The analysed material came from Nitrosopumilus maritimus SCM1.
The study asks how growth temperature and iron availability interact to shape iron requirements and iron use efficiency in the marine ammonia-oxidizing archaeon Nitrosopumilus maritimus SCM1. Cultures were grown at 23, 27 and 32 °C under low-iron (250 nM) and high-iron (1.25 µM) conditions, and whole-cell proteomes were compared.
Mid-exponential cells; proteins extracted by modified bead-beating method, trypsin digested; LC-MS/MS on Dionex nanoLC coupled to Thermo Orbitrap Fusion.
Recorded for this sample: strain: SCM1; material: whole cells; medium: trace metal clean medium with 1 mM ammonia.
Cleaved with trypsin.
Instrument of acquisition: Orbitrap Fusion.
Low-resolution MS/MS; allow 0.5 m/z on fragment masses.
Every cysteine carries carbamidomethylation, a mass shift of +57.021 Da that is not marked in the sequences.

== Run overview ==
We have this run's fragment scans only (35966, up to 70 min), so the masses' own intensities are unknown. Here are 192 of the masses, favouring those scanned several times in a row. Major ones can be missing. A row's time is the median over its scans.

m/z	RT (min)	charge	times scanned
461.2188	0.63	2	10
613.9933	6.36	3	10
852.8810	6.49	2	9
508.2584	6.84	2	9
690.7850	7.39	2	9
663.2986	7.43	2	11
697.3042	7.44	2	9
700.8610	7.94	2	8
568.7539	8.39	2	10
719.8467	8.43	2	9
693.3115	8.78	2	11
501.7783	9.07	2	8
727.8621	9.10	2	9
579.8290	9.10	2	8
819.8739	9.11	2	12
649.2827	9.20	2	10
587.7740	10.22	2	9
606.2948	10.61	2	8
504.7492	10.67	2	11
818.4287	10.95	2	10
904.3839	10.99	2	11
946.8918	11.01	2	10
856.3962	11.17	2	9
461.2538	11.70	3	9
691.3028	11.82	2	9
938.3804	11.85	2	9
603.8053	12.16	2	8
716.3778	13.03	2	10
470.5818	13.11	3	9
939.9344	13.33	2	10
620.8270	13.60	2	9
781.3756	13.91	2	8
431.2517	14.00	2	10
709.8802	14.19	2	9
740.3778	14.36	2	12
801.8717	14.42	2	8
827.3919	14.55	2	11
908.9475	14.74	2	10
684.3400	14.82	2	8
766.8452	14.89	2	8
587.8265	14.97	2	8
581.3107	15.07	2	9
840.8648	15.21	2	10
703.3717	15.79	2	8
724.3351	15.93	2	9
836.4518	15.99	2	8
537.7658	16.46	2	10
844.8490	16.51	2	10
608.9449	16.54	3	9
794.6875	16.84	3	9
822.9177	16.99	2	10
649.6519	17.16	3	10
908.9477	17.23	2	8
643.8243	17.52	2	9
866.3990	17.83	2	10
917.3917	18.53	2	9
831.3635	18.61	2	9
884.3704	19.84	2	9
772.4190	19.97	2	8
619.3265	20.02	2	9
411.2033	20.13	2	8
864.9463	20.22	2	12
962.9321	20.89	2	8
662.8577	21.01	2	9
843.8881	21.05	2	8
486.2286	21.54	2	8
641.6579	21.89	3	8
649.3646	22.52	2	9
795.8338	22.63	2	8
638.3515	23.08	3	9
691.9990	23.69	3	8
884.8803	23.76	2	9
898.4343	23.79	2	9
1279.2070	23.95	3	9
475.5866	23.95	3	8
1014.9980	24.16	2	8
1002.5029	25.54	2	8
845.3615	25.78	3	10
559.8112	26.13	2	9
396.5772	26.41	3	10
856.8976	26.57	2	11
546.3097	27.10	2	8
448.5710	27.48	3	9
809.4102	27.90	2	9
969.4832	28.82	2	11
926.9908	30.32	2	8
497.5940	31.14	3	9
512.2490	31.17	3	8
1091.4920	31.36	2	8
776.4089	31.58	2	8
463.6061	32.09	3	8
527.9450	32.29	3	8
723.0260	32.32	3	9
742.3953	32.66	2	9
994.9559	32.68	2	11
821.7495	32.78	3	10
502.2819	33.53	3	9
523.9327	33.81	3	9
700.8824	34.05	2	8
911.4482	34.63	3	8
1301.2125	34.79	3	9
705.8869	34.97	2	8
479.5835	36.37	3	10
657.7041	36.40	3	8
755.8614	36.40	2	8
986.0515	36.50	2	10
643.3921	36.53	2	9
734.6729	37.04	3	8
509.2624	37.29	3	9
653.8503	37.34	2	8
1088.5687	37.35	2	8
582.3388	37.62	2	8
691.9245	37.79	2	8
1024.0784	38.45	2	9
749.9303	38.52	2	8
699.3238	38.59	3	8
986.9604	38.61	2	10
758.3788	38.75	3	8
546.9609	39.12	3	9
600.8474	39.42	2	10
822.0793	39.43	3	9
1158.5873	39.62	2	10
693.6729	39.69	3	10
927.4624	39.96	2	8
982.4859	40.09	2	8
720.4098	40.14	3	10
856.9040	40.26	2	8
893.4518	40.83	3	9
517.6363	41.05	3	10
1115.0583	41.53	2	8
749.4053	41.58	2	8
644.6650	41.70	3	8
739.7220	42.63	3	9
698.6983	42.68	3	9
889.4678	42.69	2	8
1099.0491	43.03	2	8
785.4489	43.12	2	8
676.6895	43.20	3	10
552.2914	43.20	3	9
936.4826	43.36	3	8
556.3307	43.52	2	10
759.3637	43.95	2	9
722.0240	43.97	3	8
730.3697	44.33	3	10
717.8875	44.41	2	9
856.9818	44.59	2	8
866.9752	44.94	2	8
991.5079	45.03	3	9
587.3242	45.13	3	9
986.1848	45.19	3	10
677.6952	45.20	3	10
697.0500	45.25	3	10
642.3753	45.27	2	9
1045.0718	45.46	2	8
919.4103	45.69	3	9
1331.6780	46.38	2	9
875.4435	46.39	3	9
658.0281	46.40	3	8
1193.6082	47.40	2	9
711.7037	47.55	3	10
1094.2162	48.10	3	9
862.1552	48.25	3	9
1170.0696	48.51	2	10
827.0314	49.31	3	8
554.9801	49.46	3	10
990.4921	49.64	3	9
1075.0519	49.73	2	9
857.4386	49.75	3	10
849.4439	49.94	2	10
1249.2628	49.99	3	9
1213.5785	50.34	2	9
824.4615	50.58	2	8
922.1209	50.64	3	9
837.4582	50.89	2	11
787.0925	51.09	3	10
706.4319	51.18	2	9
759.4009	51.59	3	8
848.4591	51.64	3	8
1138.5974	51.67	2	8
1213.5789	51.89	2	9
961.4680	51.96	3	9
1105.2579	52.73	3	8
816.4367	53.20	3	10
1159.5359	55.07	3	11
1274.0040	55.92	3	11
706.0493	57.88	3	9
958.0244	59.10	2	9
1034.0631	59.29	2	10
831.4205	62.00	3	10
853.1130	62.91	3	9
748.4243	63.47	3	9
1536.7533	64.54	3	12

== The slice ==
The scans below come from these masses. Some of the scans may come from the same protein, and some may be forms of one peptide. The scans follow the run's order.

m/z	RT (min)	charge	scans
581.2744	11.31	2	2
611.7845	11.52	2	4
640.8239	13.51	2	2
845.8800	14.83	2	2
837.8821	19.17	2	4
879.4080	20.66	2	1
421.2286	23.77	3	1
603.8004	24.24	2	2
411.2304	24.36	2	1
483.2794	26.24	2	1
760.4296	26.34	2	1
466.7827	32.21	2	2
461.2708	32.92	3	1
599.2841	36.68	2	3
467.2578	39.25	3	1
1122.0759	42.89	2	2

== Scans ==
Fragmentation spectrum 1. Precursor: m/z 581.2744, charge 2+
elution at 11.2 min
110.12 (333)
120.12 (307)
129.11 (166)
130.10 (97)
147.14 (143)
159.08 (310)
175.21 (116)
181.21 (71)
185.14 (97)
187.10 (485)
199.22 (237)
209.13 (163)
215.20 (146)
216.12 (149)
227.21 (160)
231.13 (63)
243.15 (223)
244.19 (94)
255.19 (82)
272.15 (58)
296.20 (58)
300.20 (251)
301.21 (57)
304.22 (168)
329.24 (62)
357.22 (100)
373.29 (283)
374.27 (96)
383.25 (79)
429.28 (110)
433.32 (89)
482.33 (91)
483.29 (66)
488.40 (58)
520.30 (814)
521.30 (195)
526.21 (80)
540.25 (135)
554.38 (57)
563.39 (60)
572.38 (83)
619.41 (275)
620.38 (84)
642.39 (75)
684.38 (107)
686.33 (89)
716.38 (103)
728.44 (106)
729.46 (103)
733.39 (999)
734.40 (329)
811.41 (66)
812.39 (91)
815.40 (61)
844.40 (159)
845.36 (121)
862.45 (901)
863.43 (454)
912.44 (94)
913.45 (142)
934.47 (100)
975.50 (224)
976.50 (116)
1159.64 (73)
Possible sequences:
- DALENVSEER (very high, 99%)
Protein: ATP-dependent DNA helicase Hel308 (hel308, A9A311)
Peak annotations:
159.08,a2
175.21,y1
187.10,b2
272.15,a3
300.20,b3
304.22,y2
429.28,b4
433.32,y3
488.40,y8^2
520.30,y4
521.30,y4 iso1
526.21,b5-NH3
572.38,p-H2O^2
619.41,y5
620.38,y5 iso1
642.39,b6
716.38,y6-NH3
733.39,y6
734.40,y6 iso1
844.40,y7-H2O
862.45,y7
863.43,y7 iso1
975.50,y8
976.50,y8 iso1

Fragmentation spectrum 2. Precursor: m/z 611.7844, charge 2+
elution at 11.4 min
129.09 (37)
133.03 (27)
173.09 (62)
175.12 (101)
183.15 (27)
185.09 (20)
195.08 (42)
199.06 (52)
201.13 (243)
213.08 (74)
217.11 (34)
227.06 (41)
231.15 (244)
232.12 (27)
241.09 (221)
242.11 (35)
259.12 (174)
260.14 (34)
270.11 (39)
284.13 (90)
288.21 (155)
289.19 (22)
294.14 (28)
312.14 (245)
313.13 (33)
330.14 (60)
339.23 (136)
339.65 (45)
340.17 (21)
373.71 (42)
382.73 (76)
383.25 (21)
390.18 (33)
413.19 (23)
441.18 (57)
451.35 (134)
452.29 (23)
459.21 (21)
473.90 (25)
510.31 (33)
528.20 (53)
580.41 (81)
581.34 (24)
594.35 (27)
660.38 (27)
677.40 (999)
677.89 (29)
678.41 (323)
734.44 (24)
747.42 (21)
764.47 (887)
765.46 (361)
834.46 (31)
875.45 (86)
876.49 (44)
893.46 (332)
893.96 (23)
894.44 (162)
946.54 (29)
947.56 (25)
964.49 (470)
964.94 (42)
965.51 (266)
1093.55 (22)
Possible sequences:
- EEAESPEYLR (very high, 99%)
Protein: Iron-sulfur cluster assembly accessory protein (Nmar_1303, A9A2G0)
Peak annotations:
175.12,y1
231.15,a2
241.09,b2-H2O
259.12,b2
288.21,y2
312.14,b3-H2O
330.14,b3
339.23,y5^2
382.73,y6^2
441.18,b4-H2O
451.35,y3
452.29,y3 iso1
459.21,b4
528.20,b5-H2O
580.41,y4
581.34,y4 iso1
660.38,y5-NH3
677.40,y5
747.42,y6-NH3
764.47,y6
765.46,y6 iso1
875.45,y7-H2O
893.46,y7
946.54,y8-H2O
964.49,y8
1093.55,y9

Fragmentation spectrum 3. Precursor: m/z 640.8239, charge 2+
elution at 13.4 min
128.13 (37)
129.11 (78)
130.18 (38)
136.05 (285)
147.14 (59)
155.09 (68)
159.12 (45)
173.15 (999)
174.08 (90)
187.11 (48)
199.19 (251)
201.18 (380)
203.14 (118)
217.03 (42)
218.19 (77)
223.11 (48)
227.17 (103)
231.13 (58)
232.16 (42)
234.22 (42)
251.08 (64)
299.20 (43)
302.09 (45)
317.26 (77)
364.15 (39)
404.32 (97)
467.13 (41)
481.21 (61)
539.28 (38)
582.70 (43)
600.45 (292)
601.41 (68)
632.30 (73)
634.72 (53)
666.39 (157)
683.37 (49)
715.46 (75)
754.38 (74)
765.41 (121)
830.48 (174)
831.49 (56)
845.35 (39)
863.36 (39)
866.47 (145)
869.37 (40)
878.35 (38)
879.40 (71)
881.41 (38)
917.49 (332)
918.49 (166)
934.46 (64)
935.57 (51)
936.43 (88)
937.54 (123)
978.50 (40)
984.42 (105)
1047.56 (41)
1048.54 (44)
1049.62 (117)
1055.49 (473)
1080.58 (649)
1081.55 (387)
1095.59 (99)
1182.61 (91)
Possible sequences:
- TVYSDDPVSVAK (very high, 99%)
Protein: 1-(5-phosphoribosyl)-5-[(5-phosphoribosylamino)methylideneamino] imidazole-4-carboxamide isomerase (hisA, A9A5X1)
Peak annotations:
129.11,y1-H2O
136.05,Y immonium
147.14,y1
173.15,a2
201.18,b2
218.19,y2
299.20,y3-H2O
317.26,y3
364.15,b3
404.32,y4
600.45,y6
601.41,y6 iso1
715.46,y7
830.48,y8
831.49,y8 iso1
917.49,y9
918.49,y9 iso1
936.43,a9
1080.58,y10
1081.55,y10 iso1

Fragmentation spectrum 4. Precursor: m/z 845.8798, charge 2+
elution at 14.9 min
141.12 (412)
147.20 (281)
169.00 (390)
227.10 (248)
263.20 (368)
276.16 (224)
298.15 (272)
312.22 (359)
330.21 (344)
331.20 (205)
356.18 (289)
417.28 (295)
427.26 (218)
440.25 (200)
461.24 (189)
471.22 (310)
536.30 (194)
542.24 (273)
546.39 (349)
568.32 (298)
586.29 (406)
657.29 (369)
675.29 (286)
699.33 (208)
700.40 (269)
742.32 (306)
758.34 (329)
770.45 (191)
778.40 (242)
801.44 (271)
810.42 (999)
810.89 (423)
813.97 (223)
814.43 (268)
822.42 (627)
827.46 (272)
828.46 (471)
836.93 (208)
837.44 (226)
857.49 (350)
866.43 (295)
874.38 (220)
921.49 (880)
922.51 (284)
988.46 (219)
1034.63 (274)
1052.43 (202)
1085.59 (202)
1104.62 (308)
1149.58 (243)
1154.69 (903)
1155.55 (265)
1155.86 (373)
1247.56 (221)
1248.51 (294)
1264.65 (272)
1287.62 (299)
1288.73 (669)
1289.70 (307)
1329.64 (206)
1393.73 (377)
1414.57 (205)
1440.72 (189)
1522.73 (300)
Possible sequences:
- APEEDDIVM(ox)EENGVK (very high, 99%)
Protein: Iron-sulfur cluster assembly accessory protein (Nmar_1303, A9A2G0)
Peak annotations:
141.12,a2
147.20,y1
169.00,b2
298.15,b3
417.28,y4
427.26,b4
461.24,y8^2
542.24,b5
546.39,y5
657.29,b6
675.29,y6
770.45,b7
801.44,y14-H2O^2
810.42,y14^2
822.42,y7
836.93,p-H2O^2
921.49,y8
922.51,y8 iso1
988.46,a9
1034.63,y9
1149.58,y10
1247.56,y11-NH3
1264.65,y11
1393.73,y12
1522.73,y13

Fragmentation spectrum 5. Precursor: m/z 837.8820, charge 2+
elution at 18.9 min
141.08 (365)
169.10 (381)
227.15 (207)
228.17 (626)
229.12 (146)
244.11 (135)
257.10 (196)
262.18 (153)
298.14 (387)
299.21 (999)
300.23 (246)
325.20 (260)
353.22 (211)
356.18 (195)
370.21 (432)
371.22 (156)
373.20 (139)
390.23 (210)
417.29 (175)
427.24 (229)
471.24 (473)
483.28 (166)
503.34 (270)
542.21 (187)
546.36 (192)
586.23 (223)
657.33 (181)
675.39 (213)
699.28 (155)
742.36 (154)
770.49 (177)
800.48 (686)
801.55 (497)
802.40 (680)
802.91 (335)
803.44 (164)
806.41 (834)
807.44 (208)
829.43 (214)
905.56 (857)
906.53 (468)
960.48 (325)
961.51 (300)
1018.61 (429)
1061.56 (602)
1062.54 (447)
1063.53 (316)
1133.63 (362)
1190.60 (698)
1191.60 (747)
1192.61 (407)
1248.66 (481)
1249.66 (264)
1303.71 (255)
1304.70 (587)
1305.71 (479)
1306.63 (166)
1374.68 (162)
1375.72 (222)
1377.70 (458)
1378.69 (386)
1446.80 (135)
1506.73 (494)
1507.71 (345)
Relative to scan 4, this peptide measures about 16.00 Da lighter. The peaks in common include scan 4's b3, b4, b5, b6, b7, y4, y5 and y6. Shifted by that mass: scan 4's y7 to 806.41, y8 to 905.56, y9 to 1018.61, y10 to 1133.63, y11 to 1248.66.
Possible sequences:
- APEEDDIVMEENGVK (very high, 99%)
Protein: Iron-sulfur cluster assembly accessory protein (Nmar_1303, A9A2G0)
Peak annotations:
141.08,a2
169.10,b2
228.17,y2-H2O
298.14,b3
417.29,y4
427.24,b4
542.21,b5
546.36,y5
657.33,b6
675.39,y6
742.36,a7
770.49,b7
802.40,y14^2
806.41,y7
807.44,y7 iso1
905.56,y8
906.53,y8 iso1
1018.61,y9
1133.63,y10
1248.66,y11
1249.66,y11 iso1
1377.70,y12
1378.69,y12 iso1
1506.73,y13
1507.71,y13 iso1

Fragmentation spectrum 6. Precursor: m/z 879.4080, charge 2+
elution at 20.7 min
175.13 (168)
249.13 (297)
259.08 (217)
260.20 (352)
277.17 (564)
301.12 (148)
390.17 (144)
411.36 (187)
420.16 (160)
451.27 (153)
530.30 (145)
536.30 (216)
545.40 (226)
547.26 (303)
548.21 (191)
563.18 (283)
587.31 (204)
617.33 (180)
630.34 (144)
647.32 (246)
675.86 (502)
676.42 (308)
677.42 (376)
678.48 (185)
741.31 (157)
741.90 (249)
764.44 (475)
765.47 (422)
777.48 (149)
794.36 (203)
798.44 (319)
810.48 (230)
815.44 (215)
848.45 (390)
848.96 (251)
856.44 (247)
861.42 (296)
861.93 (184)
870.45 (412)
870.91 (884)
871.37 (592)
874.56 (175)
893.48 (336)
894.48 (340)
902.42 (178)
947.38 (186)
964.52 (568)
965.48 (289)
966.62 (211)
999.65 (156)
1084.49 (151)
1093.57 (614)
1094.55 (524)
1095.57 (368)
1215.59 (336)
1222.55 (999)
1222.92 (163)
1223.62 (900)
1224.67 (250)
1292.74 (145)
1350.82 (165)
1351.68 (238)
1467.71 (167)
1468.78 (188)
Relative to scan 2, the neutral mass is about 535.25 Da heavier. The peaks in common include scan 2's y1, y3, y5, y6, y7, y8 and y9. Shifted by that mass: scan 2's b2 to 794.36 (b6 here).
Possible sequences:
- EFMKEEAESPEYLR (very high, 99%)
Protein: Iron-sulfur cluster assembly accessory protein (Nmar_1303, A9A2G0)
Peak annotations:
175.13,y1
249.13,a2
259.08,b2-H2O
277.17,b2
390.17,b3-H2O
451.27,y3
536.30,b4
547.26,y9^2
647.32,b5-H2O
675.86,y11^2
677.42,y5
678.48,y5 iso1
741.31,y12^2
764.44,y6
777.48,b6-NH3
794.36,b6
870.45,p-H2O^2
893.48,y7
964.52,y8
965.48,y8 iso1
1093.57,y9
1094.55,y9 iso1
1222.55,y10
1350.82,y11

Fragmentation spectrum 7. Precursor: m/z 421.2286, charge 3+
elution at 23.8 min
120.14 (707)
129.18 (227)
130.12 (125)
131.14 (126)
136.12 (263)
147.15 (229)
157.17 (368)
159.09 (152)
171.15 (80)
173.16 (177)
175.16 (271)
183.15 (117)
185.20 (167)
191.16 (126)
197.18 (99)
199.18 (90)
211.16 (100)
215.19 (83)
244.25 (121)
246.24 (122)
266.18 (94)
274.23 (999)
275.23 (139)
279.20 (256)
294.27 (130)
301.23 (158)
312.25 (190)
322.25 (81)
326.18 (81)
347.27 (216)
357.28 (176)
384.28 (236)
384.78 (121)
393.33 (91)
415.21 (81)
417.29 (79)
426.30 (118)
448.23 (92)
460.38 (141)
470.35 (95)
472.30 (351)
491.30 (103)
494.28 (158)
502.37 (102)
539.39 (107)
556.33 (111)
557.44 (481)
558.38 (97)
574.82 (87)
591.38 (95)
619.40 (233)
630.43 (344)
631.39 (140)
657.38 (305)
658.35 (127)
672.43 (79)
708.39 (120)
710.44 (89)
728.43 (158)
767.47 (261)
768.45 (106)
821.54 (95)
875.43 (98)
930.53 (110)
Possible sequences:
- IAFYHQLDVR (very high, 99%)
Protein: Roadblock/LC7 family protein (Nmar_1465, A9A3U9)
Peak annotations:
120.14,F immonium
136.12,Y immonium
157.17,a2 or y1-H2O
175.16,y1
185.20,b2
274.23,y2
384.28,y6^2
502.37,y4
539.39,y8^2
574.82,y9^2
630.43,y5
631.39,y5 iso1
767.47,y6
768.45,y6 iso1
930.53,y7

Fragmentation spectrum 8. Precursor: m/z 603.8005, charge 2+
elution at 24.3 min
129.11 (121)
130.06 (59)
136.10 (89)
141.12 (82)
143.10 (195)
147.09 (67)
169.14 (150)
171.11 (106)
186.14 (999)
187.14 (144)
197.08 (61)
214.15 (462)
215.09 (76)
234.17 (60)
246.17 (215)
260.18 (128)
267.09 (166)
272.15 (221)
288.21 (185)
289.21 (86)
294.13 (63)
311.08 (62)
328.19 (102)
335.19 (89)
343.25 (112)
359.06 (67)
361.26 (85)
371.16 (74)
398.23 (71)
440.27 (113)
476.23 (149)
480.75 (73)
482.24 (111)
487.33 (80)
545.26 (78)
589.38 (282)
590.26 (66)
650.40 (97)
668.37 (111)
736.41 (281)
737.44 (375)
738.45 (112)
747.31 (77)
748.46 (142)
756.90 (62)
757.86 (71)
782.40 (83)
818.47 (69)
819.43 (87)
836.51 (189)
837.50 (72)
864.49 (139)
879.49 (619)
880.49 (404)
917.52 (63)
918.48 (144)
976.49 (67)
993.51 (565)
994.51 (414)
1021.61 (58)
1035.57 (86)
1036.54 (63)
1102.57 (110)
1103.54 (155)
Possible sequences:
- NVNPNWFTSK (very high, 99%)
Protein: Cupin 2 conserved barrel domain protein (Nmar_1022, A9A3I6)
Peak annotations:
129.11,y1-H2O
147.09,y1
186.14,a2
197.08,b2-NH3
214.15,b2
234.17,y2
311.08,b3-NH3
328.19,b3
335.19,y3
440.27,y7^2
482.24,y4
650.40,y5-H2O
668.37,y5
782.40,y6
879.49,y7
880.49,y7 iso1
976.49,y8-NH3
993.51,y8
994.51,y8 iso1

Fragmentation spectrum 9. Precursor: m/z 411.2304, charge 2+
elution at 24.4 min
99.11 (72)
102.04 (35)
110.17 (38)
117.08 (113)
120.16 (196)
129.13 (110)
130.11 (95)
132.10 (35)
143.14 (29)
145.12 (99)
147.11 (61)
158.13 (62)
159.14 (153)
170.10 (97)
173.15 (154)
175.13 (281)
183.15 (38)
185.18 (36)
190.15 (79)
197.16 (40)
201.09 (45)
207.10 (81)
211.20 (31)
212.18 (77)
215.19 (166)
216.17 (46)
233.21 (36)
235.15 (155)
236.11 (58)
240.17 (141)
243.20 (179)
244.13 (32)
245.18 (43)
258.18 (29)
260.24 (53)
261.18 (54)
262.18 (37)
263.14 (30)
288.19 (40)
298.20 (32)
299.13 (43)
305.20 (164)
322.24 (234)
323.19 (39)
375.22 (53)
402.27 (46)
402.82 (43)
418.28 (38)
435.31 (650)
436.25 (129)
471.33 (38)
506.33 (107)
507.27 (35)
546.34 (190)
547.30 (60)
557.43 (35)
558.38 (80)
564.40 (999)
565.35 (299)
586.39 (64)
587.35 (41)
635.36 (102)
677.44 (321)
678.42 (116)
Possible sequences:
- GSLEIFR (very high, 99%)
Protein: Cupin 2 conserved barrel domain protein (Nmar_1022, A9A3I6)
Peak annotations:
117.08,a2
120.16,F immonium
145.12,b2
158.13,y1-NH3
175.13,y1
240.17,b3-H2O
258.18,b3
305.20,y2-NH3
322.24,y2
418.28,y3-NH3
435.31,y3
436.25,y3 iso1
546.34,y4-H2O
564.40,y4
565.35,y4 iso1
677.44,y5
678.42,y5 iso1

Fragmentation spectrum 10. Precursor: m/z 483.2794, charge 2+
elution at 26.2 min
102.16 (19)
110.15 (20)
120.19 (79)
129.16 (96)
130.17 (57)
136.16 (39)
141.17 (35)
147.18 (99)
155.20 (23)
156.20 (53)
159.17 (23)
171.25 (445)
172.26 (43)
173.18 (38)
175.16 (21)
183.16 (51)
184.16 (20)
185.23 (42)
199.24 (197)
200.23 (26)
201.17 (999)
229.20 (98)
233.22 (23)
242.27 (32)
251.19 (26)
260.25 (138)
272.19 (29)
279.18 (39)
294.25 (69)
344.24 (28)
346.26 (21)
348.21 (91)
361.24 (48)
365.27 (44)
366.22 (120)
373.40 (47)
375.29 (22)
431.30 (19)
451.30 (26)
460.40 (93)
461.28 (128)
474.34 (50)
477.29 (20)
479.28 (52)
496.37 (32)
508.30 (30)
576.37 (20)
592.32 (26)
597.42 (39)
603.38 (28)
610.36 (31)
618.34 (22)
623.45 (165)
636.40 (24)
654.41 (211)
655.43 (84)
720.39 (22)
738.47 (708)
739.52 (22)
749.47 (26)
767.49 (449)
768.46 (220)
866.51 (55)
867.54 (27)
Possible sequences:
- VVIGTMAFK (very high, 99%)
Protein: 1-(5-phosphoribosyl)-5-[(5-phosphoribosylamino)methylideneamino] imidazole-4-carboxamide isomerase (hisA, A9A5X1)
Peak annotations:
120.19,F immonium
129.16,y1-H2O
147.18,y1
171.25,a2
199.24,b2
348.21,y3-NH3
365.27,y3
474.34,p-H2O^2
479.28,y4-NH3
496.37,y4
597.42,y5
636.40,y6-H2O
654.41,y6
655.43,y6 iso1
749.47,y7-H2O
767.49,y7
768.46,y7 iso1
866.51,y8
867.54,y8 iso1

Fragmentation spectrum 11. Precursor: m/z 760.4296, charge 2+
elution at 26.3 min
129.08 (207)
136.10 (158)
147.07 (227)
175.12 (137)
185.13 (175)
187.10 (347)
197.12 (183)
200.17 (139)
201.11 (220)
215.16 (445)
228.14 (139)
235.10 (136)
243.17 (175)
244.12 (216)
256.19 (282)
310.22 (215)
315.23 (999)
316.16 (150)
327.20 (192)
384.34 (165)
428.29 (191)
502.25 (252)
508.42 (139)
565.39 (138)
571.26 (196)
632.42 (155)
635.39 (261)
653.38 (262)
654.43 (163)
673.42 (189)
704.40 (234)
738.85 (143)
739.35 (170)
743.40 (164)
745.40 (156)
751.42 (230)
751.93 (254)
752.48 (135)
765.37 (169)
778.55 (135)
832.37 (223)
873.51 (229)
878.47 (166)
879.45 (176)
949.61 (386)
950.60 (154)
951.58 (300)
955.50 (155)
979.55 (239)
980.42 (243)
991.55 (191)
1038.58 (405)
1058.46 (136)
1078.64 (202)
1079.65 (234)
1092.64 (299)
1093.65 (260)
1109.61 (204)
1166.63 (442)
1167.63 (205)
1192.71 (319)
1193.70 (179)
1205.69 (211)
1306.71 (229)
Possible sequences:
- ITLNEGDIVHIPAK (very high, 99%)
Protein: Cupin 2 conserved barrel domain protein (Nmar_1022, A9A3I6)
Peak annotations:
129.08,y1-H2O
147.07,y1
187.10,a2
197.12,b2-H2O
200.17,y2-H2O
215.16,b2
310.22,b3-H2O
315.23,y3
428.29,y4
565.39,y5
571.26,b5
653.38,y12^2
743.40,b7
751.42,p-H2O^2
949.61,y9
950.60,y9 iso1
955.50,b9
1078.64,y10
1092.64,b10
1093.65,b10 iso1
1192.71,y11
1193.70,y11 iso1
1205.69,b11

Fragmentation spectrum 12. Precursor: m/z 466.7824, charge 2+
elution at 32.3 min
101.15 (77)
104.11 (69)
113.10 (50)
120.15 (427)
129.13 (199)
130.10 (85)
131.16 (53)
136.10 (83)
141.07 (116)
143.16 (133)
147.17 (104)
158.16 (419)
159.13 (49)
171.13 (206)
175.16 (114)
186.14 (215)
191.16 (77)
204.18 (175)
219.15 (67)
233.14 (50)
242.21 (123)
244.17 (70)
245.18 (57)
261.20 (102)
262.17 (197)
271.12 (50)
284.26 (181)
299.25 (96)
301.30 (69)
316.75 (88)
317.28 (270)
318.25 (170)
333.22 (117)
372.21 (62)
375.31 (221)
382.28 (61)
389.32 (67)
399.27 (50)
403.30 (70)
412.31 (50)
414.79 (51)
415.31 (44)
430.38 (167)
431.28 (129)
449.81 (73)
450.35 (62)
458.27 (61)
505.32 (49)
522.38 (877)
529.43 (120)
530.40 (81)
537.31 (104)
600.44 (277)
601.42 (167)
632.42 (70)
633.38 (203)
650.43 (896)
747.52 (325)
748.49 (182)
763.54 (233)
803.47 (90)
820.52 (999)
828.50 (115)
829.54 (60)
Possible sequences:
- NAFAVILGK (very high, 99%)
Protein: 1-(5-phosphoribosyl)-5-[(5-phosphoribosylamino)methylideneamino] imidazole-4-carboxamide isomerase (hisA, A9A5X1)
Peak annotations:
120.15,F immonium
129.13,y1-H2O
147.17,y1
158.16,a2
186.14,b2
204.18,y2
299.25,y3-H2O
317.28,y3
333.22,b3
412.31,y4-H2O
430.38,y4
529.43,y5
600.44,y6
747.52,y7
748.49,y7 iso1

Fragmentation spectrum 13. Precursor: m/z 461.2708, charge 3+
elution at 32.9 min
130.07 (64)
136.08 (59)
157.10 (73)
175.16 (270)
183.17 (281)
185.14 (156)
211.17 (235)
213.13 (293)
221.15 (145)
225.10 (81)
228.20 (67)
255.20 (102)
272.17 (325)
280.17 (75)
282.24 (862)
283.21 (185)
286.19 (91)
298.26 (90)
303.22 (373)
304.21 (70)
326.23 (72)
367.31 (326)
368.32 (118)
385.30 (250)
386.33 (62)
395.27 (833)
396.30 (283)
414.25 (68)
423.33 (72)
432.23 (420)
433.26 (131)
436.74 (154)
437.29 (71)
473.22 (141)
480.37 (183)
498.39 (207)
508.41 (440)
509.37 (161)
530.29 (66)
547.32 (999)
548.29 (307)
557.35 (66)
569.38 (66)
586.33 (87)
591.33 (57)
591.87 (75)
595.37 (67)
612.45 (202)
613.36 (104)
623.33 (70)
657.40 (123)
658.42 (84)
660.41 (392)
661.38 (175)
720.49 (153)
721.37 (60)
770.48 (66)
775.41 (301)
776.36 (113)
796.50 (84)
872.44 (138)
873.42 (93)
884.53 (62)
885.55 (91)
Possible sequences:
- TFSHIAINILPR (very high, 99%)
Protein: Cupin 2 conserved barrel domain protein (Nmar_1022, A9A3I6)
Peak annotations:
157.10,y1-H2O
175.16,y1
221.15,a2
255.20,y2-NH3
272.17,y2
367.31,y3-H2O
368.32,y3-H2O iso1
385.30,y3
386.33,y3 iso1
473.22,b4
480.37,y4-H2O
498.39,y4
586.33,b5
612.45,y5
613.36,y5 iso1
657.40,b6
770.48,b7
796.50,y7
884.53,b8

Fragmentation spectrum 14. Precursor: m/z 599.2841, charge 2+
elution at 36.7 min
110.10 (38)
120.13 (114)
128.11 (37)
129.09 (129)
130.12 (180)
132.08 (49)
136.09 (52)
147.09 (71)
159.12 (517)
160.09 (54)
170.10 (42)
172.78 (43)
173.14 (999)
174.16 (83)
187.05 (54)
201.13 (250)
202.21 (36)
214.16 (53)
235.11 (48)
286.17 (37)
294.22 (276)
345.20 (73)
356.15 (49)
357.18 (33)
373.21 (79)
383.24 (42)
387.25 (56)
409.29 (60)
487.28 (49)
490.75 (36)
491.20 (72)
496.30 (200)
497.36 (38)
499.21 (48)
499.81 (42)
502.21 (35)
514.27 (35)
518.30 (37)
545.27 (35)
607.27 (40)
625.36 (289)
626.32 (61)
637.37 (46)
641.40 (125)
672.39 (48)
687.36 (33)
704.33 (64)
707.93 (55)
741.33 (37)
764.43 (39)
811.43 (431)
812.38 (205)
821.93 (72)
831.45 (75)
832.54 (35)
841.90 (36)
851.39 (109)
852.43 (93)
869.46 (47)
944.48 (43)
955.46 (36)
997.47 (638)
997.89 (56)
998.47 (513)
Possible sequences:
- TVWWESDFK (very high, 99%)
Protein: Cupin 2 conserved barrel domain protein (Nmar_1022, A9A3I6)
Peak annotations:
120.13,F immonium
129.09,y1-H2O
130.12,y1-NH3
147.09,y1
159.12,W immonium
173.14,a2
201.13,b2
294.22,y2
387.25,b3
409.29,y3
496.30,y4
497.36,y4 iso1
499.21,y7^2
545.27,a4
607.27,y5-H2O
625.36,y5
626.32,y5 iso1
811.43,y6
812.38,y6 iso1
997.47,y7

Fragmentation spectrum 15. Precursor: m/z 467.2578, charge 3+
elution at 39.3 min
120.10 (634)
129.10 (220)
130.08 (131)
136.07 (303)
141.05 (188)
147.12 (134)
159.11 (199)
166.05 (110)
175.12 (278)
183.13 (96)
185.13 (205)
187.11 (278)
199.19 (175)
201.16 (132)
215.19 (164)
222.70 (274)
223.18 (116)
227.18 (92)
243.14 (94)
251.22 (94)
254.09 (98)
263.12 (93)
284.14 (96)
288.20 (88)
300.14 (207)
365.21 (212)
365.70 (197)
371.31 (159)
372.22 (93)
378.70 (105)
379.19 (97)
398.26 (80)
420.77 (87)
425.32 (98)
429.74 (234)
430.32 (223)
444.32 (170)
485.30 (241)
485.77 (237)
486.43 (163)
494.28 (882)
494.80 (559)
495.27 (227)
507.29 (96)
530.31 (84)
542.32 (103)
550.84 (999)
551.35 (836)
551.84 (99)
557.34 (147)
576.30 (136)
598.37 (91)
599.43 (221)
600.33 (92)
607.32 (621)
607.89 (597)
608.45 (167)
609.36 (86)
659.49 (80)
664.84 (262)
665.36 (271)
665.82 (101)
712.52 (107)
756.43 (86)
Possible sequences:
- ADLLEELGDLRR (very high, 99%)
Protein: ATP-dependent DNA helicase Hel308 (hel308, A9A311)
Peak annotations:
159.11,a2
175.12,y1
187.11,b2
300.14,b3
365.21,y6^2
429.74,y7^2
444.32,y3
494.28,y8^2
550.84,y9^2
598.37,y5-H2O or y10-H2O^2
607.32,y10^2
664.84,y11^2

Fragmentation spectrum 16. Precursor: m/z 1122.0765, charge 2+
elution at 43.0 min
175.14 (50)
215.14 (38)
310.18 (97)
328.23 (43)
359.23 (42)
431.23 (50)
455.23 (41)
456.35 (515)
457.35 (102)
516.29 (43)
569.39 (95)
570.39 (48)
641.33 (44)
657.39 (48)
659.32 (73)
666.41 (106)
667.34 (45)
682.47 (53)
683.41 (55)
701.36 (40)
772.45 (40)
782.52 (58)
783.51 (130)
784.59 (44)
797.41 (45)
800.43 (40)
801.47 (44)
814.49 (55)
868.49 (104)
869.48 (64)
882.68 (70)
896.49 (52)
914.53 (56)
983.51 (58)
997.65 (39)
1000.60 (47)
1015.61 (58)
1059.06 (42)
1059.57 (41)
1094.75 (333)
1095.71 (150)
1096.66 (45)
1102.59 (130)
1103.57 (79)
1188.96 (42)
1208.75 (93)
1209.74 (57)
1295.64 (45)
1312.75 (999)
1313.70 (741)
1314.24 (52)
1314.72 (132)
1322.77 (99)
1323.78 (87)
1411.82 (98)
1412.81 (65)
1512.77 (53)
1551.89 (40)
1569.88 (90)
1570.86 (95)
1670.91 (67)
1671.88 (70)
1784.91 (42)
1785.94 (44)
Possible sequences:
- ITIMNTGTVPISFSDASYGLR (very high, 99%)
Protein: Intracellular proteinase inhibitor BsuPI domain-containing protein (Nmar_0407, A9A5A4)
Peak annotations:
175.14,y1
215.14,b2
310.18,b3-H2O
657.39,b6-NH3
666.41,y6
667.34,y6 iso1
814.49,b8-H2O
868.49,y8
869.48,y8 iso1
914.53,b9-NH3
997.65,y9-H2O
1000.60,a10
1015.61,y9
1102.59,y10
1103.57,y10 iso1
1295.64,y12-NH3
1312.75,y12
1313.70,y12 iso1
1411.82,y13
1412.81,y13 iso1
1512.77,y14
1551.89,y15-H2O
1569.88,y15
1570.86,y15 iso1
1670.91,y16
1671.88,y16 iso1
1784.91,y17
1785.94,y17 iso1

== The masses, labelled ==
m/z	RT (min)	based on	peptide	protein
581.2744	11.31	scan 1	DALENVSEER	hel308
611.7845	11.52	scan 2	EEAESPEYLR	Iron-sulfur cluster assembly accessory protein (A9A2G0)
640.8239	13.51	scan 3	TVYSDDPVSVAK	hisA
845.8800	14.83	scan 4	APEEDDIVM(ox)EENGVK	Iron-sulfur cluster assembly accessory protein (A9A2G0)
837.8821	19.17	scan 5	APEEDDIVMEENGVK	Iron-sulfur cluster assembly accessory protein (A9A2G0)
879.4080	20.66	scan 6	EFMKEEAESPEYLR	Iron-sulfur cluster assembly accessory protein (A9A2G0)
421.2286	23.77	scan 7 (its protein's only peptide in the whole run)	IAFYHQLDVR	Roadblock/LC7 family protein (A9A3U9) (rests on one peptide)
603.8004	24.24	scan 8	NVNPNWFTSK	Cupin 2 conserved barrel domain protein (A9A3I6)
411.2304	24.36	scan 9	GSLEIFR	Cupin 2 conserved barrel domain protein (A9A3I6)
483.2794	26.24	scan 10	VVIGTMAFK	hisA
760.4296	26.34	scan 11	ITLNEGDIVHIPAK	Cupin 2 conserved barrel domain protein (A9A3I6)
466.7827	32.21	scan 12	NAFAVILGK	hisA
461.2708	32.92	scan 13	TFSHIAINILPR	Cupin 2 conserved barrel domain protein (A9A3I6)
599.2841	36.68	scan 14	TVWWESDFK	Cupin 2 conserved barrel domain protein (A9A3I6)
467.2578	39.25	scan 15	ADLLEELGDLRR	hel308
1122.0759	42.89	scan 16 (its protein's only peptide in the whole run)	ITIMNTGTVPISFSDASYGLR	Intracellular proteinase inhibitor BsuPI domain-containing protein (A9A5A4) (rests on one peptide)

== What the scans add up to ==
- Scans 1 and 15: 2 peptides of ATP-dependent DNA helicase Hel308 (hel308, A9A311). These scans cover residues 516-525 and 629-640 of its 709 residues.
- Scans 2, 4, 5 and 6: 3 peptides of Iron-sulfur cluster assembly accessory protein (Nmar_1303, A9A2G0). These scans cover residues 22-35 and 55-69 of its 116 residues.
- Scans 3, 10 and 12: 3 peptides of 1-(5-phosphoribosyl)-5-[(5-phosphoribosylamino)methylideneamino] imidazole-4-carboxamide isomerase (hisA, A9A5X1). These scans cover residues 26-37, 98-106 and 211-219 of its 236 residues.
- Scans 8, 9, 11, 13 and 14: 5 peptides of Cupin 2 conserved barrel domain protein (Nmar_1022, A9A3I6). These scans cover residues 14-23, 69-75, 92-105, 118-129 and 136-144 of its 151 residues.